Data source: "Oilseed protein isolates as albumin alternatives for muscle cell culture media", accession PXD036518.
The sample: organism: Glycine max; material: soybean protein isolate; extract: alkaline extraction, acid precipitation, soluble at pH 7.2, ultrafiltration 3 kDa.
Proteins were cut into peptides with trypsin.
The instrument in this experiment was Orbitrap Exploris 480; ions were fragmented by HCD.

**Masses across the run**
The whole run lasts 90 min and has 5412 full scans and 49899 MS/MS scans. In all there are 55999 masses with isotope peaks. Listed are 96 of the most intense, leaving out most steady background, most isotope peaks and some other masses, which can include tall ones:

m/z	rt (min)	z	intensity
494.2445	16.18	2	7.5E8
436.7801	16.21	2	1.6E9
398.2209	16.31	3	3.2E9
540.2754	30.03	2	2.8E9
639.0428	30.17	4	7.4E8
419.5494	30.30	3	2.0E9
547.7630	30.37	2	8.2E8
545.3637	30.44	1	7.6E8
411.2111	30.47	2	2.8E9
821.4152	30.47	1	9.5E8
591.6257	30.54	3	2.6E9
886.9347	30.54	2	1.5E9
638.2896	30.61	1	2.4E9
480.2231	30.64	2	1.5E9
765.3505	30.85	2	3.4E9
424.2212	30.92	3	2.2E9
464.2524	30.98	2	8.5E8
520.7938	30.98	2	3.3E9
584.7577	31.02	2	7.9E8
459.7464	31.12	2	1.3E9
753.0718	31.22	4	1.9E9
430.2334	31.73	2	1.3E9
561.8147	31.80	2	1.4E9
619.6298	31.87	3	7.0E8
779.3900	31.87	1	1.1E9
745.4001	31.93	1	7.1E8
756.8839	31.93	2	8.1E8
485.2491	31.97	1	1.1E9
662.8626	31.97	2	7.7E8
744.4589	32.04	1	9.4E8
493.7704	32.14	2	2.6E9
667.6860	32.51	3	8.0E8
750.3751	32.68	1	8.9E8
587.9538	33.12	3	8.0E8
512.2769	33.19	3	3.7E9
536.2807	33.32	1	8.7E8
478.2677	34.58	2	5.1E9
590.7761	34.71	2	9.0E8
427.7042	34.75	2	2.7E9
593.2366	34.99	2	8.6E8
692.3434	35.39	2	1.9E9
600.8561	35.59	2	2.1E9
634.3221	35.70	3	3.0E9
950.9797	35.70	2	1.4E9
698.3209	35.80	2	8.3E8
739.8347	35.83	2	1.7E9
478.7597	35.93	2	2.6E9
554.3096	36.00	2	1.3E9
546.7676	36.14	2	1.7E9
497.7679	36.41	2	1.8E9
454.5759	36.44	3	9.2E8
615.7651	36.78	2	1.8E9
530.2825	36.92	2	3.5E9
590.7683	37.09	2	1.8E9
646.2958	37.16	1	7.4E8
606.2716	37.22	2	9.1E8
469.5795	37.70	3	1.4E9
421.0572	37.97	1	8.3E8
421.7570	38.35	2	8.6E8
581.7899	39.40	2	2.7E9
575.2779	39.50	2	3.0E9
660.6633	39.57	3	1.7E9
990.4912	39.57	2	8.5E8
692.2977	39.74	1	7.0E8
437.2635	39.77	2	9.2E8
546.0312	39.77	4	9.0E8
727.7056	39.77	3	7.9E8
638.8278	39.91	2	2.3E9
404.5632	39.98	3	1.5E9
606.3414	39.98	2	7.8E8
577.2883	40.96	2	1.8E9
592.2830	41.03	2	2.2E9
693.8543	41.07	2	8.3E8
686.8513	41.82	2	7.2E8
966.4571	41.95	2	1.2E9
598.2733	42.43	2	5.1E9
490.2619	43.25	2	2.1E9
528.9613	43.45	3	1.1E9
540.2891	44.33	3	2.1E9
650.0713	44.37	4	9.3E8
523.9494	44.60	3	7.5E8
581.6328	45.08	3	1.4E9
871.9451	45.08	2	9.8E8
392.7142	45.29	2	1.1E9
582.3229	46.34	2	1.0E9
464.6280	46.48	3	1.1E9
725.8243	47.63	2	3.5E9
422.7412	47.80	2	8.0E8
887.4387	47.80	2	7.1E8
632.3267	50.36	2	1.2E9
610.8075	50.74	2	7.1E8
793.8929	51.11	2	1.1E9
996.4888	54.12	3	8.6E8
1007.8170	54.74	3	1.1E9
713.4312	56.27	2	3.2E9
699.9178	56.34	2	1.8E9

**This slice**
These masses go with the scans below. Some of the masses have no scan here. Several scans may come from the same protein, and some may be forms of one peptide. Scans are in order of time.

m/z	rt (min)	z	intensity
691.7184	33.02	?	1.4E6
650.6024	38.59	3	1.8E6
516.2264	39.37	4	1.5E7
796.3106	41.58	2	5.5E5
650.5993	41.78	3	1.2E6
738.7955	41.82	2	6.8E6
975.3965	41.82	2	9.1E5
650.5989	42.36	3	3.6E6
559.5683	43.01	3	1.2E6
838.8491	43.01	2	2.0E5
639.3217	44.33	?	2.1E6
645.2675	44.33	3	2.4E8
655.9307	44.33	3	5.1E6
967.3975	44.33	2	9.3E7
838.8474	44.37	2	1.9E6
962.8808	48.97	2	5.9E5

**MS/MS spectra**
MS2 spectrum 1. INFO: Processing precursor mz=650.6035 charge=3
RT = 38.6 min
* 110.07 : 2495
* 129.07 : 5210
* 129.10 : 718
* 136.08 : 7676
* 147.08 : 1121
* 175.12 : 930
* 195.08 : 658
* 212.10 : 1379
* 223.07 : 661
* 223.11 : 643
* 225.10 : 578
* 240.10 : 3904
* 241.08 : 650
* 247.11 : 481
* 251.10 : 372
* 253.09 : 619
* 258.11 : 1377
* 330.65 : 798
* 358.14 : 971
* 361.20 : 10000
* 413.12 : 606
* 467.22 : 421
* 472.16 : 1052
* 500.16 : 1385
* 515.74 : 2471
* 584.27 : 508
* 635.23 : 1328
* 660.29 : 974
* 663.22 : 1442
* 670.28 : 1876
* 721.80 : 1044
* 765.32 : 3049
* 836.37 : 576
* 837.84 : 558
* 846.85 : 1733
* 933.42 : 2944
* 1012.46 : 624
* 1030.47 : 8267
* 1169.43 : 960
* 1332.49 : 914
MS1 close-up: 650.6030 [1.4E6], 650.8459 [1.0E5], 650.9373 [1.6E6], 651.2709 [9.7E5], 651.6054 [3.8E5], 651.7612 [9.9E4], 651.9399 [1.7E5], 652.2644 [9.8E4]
Interpreted peaks: [(175.12, "y_1+"), (361.20, "y_2+"), (836.37, "y_6+"), (933.42, "y_7+"), (467.22, "y_7++"), (1030.47, "y_8+"), (515.74, "y_8++"), (584.27, "y_9++"), (721.80, "y_11++"), (846.85, "y_13++"), (258.11, "b_2+"), (660.29, "y_4-H2O+"), (330.65, "y_4-H2O++"), (1012.46, "y_8-H2O+"), (837.84, "y_13-H2O++"), (240.10, "b_2-H2O+"), (241.08, "b_2-NH3+"), (223.11, "internal YS-CO"), (225.10, "internal DH-CO"), (251.10, "internal YS"), (253.09, "internal DH"), (413.12, "internal C(cam)DH"), (500.16, "internal SC(cam)DH"), (670.28, "internal PPASW(ox)D"), (110.07, "imm H"), (136.08, "imm Y")]
Proposed peptides:
1) EQYSC(cam)DHPPASW(ox)DWR	toss-up

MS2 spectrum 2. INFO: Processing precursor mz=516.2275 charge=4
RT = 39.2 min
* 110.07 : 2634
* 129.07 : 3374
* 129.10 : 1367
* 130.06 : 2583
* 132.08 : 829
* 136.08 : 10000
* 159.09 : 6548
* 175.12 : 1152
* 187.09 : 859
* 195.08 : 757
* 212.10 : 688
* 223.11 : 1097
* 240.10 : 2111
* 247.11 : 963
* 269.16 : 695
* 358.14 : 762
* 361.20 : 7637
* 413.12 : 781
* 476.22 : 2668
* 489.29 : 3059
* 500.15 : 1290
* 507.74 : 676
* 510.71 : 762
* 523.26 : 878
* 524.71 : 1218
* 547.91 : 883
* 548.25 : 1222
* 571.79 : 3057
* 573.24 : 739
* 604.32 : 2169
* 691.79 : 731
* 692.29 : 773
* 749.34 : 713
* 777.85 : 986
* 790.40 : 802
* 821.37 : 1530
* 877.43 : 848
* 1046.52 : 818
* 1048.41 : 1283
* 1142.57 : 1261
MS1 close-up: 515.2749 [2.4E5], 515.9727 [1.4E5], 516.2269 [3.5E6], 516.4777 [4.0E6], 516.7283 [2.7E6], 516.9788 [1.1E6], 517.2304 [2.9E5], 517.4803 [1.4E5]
Interpreted peaks: [(489.29, "y_3+"), (604.32, "y_4+"), (790.40, "y_5+"), (877.43, "y_6+"), (523.26, "y_8++"), (1142.57, "y_9+"), (571.79, "y_9++"), (777.85, "y_12++"), (821.37, "y_13++"), (547.91, "y_13+++"), (129.10, "y_1-H2O+"), (240.10, "b_2-H2O+"), (413.12, "internal C(cam)DH"), (500.15, "internal SC(cam)DH"), (110.07, "imm H"), (136.08, "imm Y"), (159.09, "imm W"), (548.25, "y_13+++ 13C")]
Proposed peptides:
1) EQYSC(cam)DHPPASWDWRK	near certain

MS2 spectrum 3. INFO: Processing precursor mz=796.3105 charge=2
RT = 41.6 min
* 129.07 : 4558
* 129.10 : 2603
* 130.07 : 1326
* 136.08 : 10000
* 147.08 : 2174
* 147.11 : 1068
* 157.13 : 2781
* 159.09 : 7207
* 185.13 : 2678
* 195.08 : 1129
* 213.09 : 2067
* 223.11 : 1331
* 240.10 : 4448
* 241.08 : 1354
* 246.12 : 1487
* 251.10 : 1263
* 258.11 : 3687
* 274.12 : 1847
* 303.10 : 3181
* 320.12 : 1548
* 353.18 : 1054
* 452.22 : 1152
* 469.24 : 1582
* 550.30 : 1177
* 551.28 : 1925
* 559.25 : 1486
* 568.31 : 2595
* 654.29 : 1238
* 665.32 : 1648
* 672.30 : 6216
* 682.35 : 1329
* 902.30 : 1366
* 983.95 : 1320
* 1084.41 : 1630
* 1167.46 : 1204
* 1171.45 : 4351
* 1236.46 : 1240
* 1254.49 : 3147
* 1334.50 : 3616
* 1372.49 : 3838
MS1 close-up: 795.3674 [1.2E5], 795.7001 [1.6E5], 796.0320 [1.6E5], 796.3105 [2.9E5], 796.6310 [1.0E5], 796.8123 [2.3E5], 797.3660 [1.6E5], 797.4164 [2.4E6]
Interpreted peaks: [(320.12, "y_2+"), (672.30, "y_6+"), (1084.41, "y_9+"), (1171.45, "y_10+"), (1334.50, "y_11+"), (258.11, "b_2+"), (654.29, "y_6-H2O+"), (240.10, "b_2-H2O+"), (241.08, "b_2-NH3+"), (902.30, "b_7-H2O+"), (1167.46, "b_10-H2O+"), (1254.49, "b_11-H2O+"), (223.11, "internal YS-CO"), (246.12, "internal SW-CO"), (251.10, "internal YS"), (274.12, "internal SW"), (353.18, "internal PPAS"), (136.08, "imm Y"), (159.09, "imm W")]
Proposed peptides:
1) EQYSC(cam)DHPPASWD	very likely

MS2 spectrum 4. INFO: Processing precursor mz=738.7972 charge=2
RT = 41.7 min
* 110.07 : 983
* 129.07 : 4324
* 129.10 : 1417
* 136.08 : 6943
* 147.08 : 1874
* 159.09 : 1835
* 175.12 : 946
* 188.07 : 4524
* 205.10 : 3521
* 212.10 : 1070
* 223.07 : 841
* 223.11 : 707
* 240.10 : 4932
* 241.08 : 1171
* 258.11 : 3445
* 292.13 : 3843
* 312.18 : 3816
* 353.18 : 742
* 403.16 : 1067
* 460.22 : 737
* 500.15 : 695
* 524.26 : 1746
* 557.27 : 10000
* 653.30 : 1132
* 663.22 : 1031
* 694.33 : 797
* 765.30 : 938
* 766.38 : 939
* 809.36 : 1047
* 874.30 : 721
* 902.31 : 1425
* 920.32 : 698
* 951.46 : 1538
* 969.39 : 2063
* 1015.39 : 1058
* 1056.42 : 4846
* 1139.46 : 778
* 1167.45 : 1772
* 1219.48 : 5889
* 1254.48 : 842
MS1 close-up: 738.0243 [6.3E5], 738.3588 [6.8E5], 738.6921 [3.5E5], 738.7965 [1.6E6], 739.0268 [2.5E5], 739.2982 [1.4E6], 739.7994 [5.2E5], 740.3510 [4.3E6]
Compared with scan 3, the neutral mass is about 115.03 Da lighter. Shared peaks include that scan's b_2+. Shifted by that mass: that scan's y_2+ to 205.10 (y_1+ here), y_6+ to 557.27 (y_5+ here), y_9+ to 969.39 (y_8+ here), y_10+ to 1056.42 (y_9+ here), y_11+ to 1219.48 (y_10+ here).
Interpreted peaks: [(205.10, "y_1+"), (292.13, "y_2+"), (460.22, "y_4+"), (557.27, "y_5+"), (694.33, "y_6+"), (809.36, "y_7+"), (969.39, "y_8+"), (1056.42, "y_9+"), (1219.48, "y_10+"), (258.11, "b_2+"), (920.32, "b_7+"), (240.10, "b_2-H2O+"), (241.08, "b_2-NH3+"), (403.16, "b_3-H2O+"), (902.31, "b_7-H2O+"), (1167.45, "b_10-H2O+"), (1254.48, "b_11-H2O+"), (353.18, "internal PPAS"), (500.15, "internal SC(cam)DH"), (110.07, "imm H"), (136.08, "imm Y"), (159.09, "imm W")]
Proposed peptides:
1) EQYSC(cam)DHPPASW	near certain

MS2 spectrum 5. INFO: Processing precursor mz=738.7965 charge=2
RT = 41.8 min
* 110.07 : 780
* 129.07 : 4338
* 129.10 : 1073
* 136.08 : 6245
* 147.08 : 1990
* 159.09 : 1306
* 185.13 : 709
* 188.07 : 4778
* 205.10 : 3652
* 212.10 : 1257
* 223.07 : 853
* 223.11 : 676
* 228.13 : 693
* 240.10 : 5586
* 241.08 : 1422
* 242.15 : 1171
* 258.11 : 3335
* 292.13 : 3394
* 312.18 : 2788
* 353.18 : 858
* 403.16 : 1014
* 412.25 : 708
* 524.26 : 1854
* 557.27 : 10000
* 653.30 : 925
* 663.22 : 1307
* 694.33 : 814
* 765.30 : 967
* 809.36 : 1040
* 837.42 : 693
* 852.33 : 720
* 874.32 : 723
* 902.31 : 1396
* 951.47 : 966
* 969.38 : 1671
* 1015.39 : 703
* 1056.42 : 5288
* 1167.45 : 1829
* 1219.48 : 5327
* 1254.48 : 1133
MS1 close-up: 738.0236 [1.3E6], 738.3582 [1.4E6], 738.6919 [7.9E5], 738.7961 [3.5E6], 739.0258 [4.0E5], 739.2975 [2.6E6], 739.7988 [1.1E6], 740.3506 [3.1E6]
The same precursor as scan 4 and at about the same time. Shared peaks include that scan's y_1+, y_2+, y_5+, y_6+, y_7+, y_8+, y_9+ and y_10+.
Interpreted peaks: [(205.10, "y_1+"), (292.13, "y_2+"), (557.27, "y_5+"), (694.33, "y_6+"), (809.36, "y_7+"), (969.38, "y_8+"), (1056.42, "y_9+"), (1219.48, "y_10+"), (258.11, "b_2+"), (240.10, "b_2-H2O+"), (241.08, "b_2-NH3+"), (403.16, "b_3-H2O+"), (902.31, "b_7-H2O+"), (1167.45, "b_10-H2O+"), (1254.48, "b_11-H2O+"), (353.18, "internal PPAS"), (110.07, "imm H"), (136.08, "imm Y"), (159.09, "imm W")]
Proposed peptides:
1) EQYSC(cam)DHPPASW	near certain

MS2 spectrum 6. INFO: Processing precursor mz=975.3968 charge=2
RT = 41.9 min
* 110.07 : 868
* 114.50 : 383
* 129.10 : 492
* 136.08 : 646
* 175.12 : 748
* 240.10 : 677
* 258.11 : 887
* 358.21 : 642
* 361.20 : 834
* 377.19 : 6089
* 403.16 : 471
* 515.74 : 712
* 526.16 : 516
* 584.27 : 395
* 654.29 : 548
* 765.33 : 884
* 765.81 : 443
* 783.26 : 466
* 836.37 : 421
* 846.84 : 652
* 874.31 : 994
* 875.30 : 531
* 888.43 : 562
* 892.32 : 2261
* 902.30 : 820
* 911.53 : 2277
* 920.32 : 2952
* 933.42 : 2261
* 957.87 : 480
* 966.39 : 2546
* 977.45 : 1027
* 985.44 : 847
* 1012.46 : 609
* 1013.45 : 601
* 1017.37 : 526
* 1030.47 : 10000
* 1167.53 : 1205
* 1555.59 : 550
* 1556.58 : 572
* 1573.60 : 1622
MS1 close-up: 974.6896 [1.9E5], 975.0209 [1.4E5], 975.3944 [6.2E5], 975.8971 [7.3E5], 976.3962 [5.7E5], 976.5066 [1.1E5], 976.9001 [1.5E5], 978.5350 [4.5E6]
Compared with scan 2, the neutral mass is about 112.10 Da lighter. Moved by the same mass, divided by the ion's charge: that scan's y_3+ to 377.19 (y_2+ here), y_6+ to 765.33 (y_5+ here), y_9+ to 1030.47 (y_8+ here), y_9++ to 515.74 (y_8++ here).
Interpreted peaks: [(175.12, "y_1+"), (377.19, "y_2+"), (765.33, "y_5+"), (836.37, "y_6+"), (933.42, "y_7+"), (1030.47, "y_8+"), (515.74, "y_8++"), (1167.53, "y_9+"), (584.27, "y_9++"), (846.84, "y_13++"), (258.11, "b_2+"), (783.26, "b_6+"), (920.32, "b_7+"), (1017.37, "b_8+"), (1573.60, "b_13+"), (1012.46, "y_8-H2O+"), (1013.45, "y_8-NH3+"), (240.10, "b_2-H2O+"), (403.16, "b_3-H2O+"), (902.30, "b_7-H2O+"), (1555.59, "b_13-H2O+"), (1556.58, "b_13-NH3+"), (892.32, "a_7+"), (966.39, "parent-H2O++"), (526.16, "internal YSC(cam)D"), (654.29, "internal PPASWD"), (110.07, "imm H"), (136.08, "imm Y")]
Proposed peptides:
1) EQYSC(cam)DHPPASWDW(ox)R	very likely

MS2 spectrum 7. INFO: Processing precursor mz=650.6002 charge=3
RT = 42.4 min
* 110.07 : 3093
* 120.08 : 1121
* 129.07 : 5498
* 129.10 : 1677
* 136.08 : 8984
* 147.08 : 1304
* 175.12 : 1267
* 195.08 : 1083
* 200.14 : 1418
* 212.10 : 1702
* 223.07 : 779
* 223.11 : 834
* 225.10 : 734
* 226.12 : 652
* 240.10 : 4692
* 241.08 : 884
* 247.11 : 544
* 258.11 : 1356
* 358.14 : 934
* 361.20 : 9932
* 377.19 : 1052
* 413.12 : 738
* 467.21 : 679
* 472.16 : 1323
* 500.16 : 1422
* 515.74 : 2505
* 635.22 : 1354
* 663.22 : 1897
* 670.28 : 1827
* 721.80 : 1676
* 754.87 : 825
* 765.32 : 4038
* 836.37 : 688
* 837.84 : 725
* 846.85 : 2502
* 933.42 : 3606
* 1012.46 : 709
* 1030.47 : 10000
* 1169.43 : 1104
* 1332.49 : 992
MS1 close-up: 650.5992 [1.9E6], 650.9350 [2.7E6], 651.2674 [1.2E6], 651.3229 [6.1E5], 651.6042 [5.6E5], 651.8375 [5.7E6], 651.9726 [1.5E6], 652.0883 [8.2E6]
Same neutral mass as scan 6, at another charge and at about the same time. A modification may sit on another residue here, which would move the fragments between the two sites. Recurring here: that scan's b_2+, y_1+, y_6+, y_7+, y_8+, y_8++ and y_13++.
Interpreted peaks: [(175.12, "y_1+"), (361.20, "y_2+"), (836.37, "y_6+"), (933.42, "y_7+"), (467.21, "y_7++"), (1030.47, "y_8+"), (515.74, "y_8++"), (721.80, "y_11++"), (765.32, "y_12++"), (846.85, "y_13++"), (258.11, "b_2+"), (1012.46, "y_8-H2O+"), (837.84, "y_13-H2O++"), (240.10, "b_2-H2O+"), (241.08, "b_2-NH3+"), (413.12, "internal C(cam)DH"), (500.16, "internal SC(cam)DH"), (670.28, "internal PPASW(ox)D"), (110.07, "imm H"), (136.08, "imm Y")]
Proposed peptides:
1) EQYSC(cam)DHPPASW(ox)DWR	likely
2) EQYSC(cam)DHPPASWDW(ox)R	long shot
Same sequence; the site is what is uncertain.

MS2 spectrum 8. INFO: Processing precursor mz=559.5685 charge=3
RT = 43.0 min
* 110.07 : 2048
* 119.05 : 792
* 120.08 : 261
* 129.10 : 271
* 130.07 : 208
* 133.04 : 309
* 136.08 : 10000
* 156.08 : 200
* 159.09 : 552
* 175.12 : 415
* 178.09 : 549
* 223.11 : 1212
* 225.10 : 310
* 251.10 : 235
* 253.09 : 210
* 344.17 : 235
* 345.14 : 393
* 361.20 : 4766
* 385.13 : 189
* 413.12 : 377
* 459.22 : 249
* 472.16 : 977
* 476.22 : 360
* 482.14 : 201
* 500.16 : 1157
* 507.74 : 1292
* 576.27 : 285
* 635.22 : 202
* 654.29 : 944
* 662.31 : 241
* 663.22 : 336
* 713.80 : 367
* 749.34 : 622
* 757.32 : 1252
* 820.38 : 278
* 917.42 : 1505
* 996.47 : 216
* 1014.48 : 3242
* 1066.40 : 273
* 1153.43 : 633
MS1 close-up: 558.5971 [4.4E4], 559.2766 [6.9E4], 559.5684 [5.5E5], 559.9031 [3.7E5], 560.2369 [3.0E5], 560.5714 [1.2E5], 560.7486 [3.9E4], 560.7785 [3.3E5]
Interpreted peaks: [(175.12, "y_1+"), (361.20, "y_2+"), (476.22, "y_3+"), (662.31, "y_4+"), (749.34, "y_5+"), (820.38, "y_6+"), (917.42, "y_7+"), (459.22, "y_7++"), (1014.48, "y_8+"), (507.74, "y_8++"), (576.27, "y_9++"), (713.80, "y_11++"), (757.32, "y_12++"), (251.10, "b_2+"), (663.22, "b_5+"), (344.17, "y_2-NH3+"), (996.47, "y_8-H2O+"), (223.11, "a_2+"), (635.22, "a_5+"), (225.10, "internal DH-CO"), (253.09, "internal DH"), (413.12, "internal C(cam)DH"), (500.16, "internal SC(cam)DH"), (654.29, "internal PPASWD"), (110.07, "imm H"), (133.04, "imm C(cam)"), (136.08, "imm Y"), (159.09, "imm W")]
Proposed peptides:
1) YSC(cam)DHPPASWDWR	near certain

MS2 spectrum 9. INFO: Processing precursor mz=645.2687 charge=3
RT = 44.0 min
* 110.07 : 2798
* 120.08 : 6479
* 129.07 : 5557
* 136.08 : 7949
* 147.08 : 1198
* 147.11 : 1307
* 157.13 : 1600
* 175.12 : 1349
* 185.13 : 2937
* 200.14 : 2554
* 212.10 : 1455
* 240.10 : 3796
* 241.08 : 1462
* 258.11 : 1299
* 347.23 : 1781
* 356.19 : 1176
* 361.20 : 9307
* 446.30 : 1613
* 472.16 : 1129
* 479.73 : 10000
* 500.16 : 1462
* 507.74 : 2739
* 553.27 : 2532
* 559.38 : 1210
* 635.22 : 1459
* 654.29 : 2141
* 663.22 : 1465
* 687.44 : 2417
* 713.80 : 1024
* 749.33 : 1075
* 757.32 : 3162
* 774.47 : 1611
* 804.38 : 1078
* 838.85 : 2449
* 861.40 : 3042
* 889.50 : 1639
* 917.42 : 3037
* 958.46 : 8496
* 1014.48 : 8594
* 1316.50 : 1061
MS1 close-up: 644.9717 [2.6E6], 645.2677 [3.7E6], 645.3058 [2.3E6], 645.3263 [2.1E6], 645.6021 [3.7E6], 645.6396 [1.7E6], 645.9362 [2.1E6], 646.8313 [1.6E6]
Compared with scan 6, the neutral mass is about 15.99 Da lighter. Shared peaks include that scan's b_2+ and y_1+. Moved by the same mass, divided by the ion's charge: scan 6's y_2+ to 361.20, y_5+ to 749.33, y_7+ to 917.42, y_8+ to 1014.48, y_8++ to 507.74.
Interpreted peaks: [(175.12, "y_1+"), (361.20, "y_2+"), (749.33, "y_5+"), (917.42, "y_7+"), (1014.48, "y_8+"), (507.74, "y_8++"), (713.80, "y_11++"), (757.32, "y_12++"), (838.85, "y_13++"), (258.11, "b_2+"), (240.10, "b_2-H2O+"), (241.08, "b_2-NH3+"), (500.16, "internal SC(cam)DH"), (654.29, "internal PPASWD"), (110.07, "imm H"), (136.08, "imm Y")]
Proposed peptides:
1) EQYSC(cam)DHPPASWDWR	near certain
Apparently also in the isolation window: NLQGENEEEDSGAIVTVK, charge 3, m/z 644.65; its peaks: y_1+ 147.11, y_3+ 347.23, b_3+ 356.19, y_4+ 446.30, y_5+ 559.38, y_7+ 687.44, y_8+ 774.47, y_9+ 889.50

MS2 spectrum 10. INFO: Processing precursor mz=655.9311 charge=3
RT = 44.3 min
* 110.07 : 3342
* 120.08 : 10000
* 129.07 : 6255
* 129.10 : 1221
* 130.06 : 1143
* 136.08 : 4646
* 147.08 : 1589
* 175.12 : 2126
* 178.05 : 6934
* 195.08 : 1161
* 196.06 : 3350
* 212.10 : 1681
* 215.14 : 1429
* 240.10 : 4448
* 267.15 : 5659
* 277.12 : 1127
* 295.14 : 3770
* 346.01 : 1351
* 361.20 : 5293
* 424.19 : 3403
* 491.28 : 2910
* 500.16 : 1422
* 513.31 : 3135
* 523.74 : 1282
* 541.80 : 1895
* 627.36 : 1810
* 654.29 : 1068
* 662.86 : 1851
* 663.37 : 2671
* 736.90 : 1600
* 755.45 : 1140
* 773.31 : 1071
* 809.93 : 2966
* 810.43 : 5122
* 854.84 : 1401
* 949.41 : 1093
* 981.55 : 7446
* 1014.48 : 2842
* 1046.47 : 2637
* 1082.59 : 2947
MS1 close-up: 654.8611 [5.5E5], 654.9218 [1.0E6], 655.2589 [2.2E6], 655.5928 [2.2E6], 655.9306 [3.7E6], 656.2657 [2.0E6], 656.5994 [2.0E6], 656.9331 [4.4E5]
Interpreted peaks: [(175.12, "y_1+"), (361.20, "y_2+"), (949.41, "y_7+"), (1046.47, "y_8+"), (523.74, "y_8++"), (773.31, "y_12++"), (854.84, "y_13++"), (240.10, "b_2-H2O+"), (500.16, "internal SC(cam)DH"), (110.07, "imm H"), (136.08, "imm Y")]
Proposed peptides:
1) EQYSC(cam)DHPPASW(diox)DWR	long shot

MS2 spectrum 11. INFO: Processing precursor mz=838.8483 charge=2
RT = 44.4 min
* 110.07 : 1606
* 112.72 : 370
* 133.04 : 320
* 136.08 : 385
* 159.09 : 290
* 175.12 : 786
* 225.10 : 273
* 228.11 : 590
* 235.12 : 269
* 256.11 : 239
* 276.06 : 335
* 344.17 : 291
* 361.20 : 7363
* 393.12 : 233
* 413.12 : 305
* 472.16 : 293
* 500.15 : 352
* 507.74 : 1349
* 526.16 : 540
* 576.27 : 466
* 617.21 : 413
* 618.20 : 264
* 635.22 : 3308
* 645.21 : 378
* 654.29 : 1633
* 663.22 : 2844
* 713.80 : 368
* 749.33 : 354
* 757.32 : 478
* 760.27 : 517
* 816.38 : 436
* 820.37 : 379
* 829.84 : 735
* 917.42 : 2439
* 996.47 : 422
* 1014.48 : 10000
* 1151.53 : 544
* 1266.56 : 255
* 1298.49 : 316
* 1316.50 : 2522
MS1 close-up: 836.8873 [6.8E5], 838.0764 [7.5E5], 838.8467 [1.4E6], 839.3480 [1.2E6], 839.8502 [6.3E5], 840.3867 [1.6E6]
Same neutral mass as scan 8, in a different charge state. Shared peaks include scan 8's y_5+, y_6+, y_7+, y_8+, y_8++, y_9++, y_11++ and y_12++.
Interpreted peaks: [(175.12, "y_1+"), (361.20, "y_2+"), (749.33, "y_5+"), (820.37, "y_6+"), (917.42, "y_7+"), (1014.48, "y_8+"), (507.74, "y_8++"), (1151.53, "y_9+"), (576.27, "y_9++"), (1266.56, "y_10+"), (713.80, "y_11++"), (757.32, "y_12++"), (526.16, "b_4+"), (663.22, "b_5+"), (760.27, "b_6+"), (1316.50, "b_11+"), (344.17, "y_2-NH3+"), (996.47, "y_8-H2O+"), (393.12, "b_3-H2O+"), (645.21, "b_5-H2O+"), (1298.49, "b_11-H2O+"), (635.22, "a_5+"), (829.84, "parent-H2O++"), (235.12, "internal HP"), (276.06, "internal C(cam)D"), (413.12, "internal C(cam)DH"), (500.15, "internal SC(cam)DH"), (654.29, "internal PPASWD"), (110.07, "imm H"), (133.04, "imm C(cam)"), (136.08, "imm Y"), (159.09, "imm W")]
Proposed peptides:
1) YSC(cam)DHPPASWDWR	near certain

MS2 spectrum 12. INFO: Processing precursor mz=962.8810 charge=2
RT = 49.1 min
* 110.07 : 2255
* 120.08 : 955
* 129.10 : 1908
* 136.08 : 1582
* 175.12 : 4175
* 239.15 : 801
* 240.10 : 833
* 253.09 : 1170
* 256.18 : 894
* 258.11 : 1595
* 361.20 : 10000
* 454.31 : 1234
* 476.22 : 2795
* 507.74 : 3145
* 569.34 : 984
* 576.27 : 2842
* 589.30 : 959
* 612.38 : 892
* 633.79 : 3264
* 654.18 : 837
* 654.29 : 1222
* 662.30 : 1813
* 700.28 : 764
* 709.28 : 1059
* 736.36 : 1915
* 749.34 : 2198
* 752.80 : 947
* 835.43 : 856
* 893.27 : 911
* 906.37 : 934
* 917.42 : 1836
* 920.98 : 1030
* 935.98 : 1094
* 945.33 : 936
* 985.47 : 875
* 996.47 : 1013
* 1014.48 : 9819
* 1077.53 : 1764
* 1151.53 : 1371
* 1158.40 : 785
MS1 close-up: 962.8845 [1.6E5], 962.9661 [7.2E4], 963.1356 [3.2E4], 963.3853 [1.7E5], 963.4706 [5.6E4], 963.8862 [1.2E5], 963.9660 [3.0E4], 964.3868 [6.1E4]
Relative to scan 9, the neutral mass is about 9.04 Da lighter. Shared peaks include that scan's b_2+, y_1+, y_2+, y_5+, y_7+, y_8+ and y_8++. Shifted by that mass, divided by the ion's charge: that scan's y_11++ to 709.28, y_12++ to 752.80.
Interpreted peaks: [(175.12, "y_1+"), (361.20, "y_2+"), (476.22, "y_3+"), (662.30, "y_4+"), (749.34, "y_5+"), (917.42, "y_7+"), (1014.48, "y_8+"), (507.74, "y_8++"), (1151.53, "y_9+"), (576.27, "y_9++"), (633.79, "y_10++"), (709.28, "y_11++"), (752.80, "y_12++"), (258.11, "b_2+"), (996.47, "y_8-H2O+"), (700.28, "y_11-H2O++"), (240.10, "b_2-H2O+"), (893.27, "b_7-H2O+"), (253.09, "internal DH"), (654.29, "internal PPASWD"), (110.07, "imm H"), (136.08, "imm Y")]
Proposed peptides:
1) EQYSC(triox)DHPPASWDWR	very likely

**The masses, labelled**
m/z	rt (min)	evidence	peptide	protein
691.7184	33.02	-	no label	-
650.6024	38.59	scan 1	EQYSC(cam)DHPPASW(ox)DWR (only a guess)	P34 probable thiol protease (P22895), if the peptide is right
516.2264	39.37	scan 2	EQYSC(cam)DHPPASWDWRK	P34 probable thiol protease (P22895)
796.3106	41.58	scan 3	EQYSC(cam)DHPPASWD	P34 probable thiol protease (P22895)
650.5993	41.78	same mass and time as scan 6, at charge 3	EQYSC(cam)DHPPASWDW(ox)R	P34 probable thiol protease (P22895)
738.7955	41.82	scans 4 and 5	EQYSC(cam)DHPPASW	P34 probable thiol protease (P22895)
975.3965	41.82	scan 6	EQYSC(cam)DHPPASWDW(ox)R	P34 probable thiol protease (P22895)
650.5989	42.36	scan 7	EQYSC(cam)DHPPASW(ox)DWR (uncertain)	P34 probable thiol protease (P22895), if the peptide is right
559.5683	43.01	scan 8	YSC(cam)DHPPASWDWR	P34 probable thiol protease (P22895)
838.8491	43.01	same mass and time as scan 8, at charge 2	YSC(cam)DHPPASWDWR	P34 probable thiol protease (P22895)
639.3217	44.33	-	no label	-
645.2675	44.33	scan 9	EQYSC(cam)DHPPASWDWR	P34 probable thiol protease (P22895)
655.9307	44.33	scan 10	EQYSC(cam)DHPPASW(diox)DWR (only a guess)	P34 probable thiol protease (P22895), if the peptide is right
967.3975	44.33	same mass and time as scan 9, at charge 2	EQYSC(cam)DHPPASWDWR	P34 probable thiol protease (P22895)
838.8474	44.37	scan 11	YSC(cam)DHPPASWDWR	P34 probable thiol protease (P22895)
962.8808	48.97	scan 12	EQYSC(triox)DHPPASWDWR	P34 probable thiol protease (P22895)

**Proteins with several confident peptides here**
- Scans 2, 3, 4, 5, 6, 8, 9, 11 and 12: 5 peptides of P34 probable thiol protease (P22895). These scans cover residues 128-143 of its 379 residues. Scans 1, 7 and 10 may belong here too.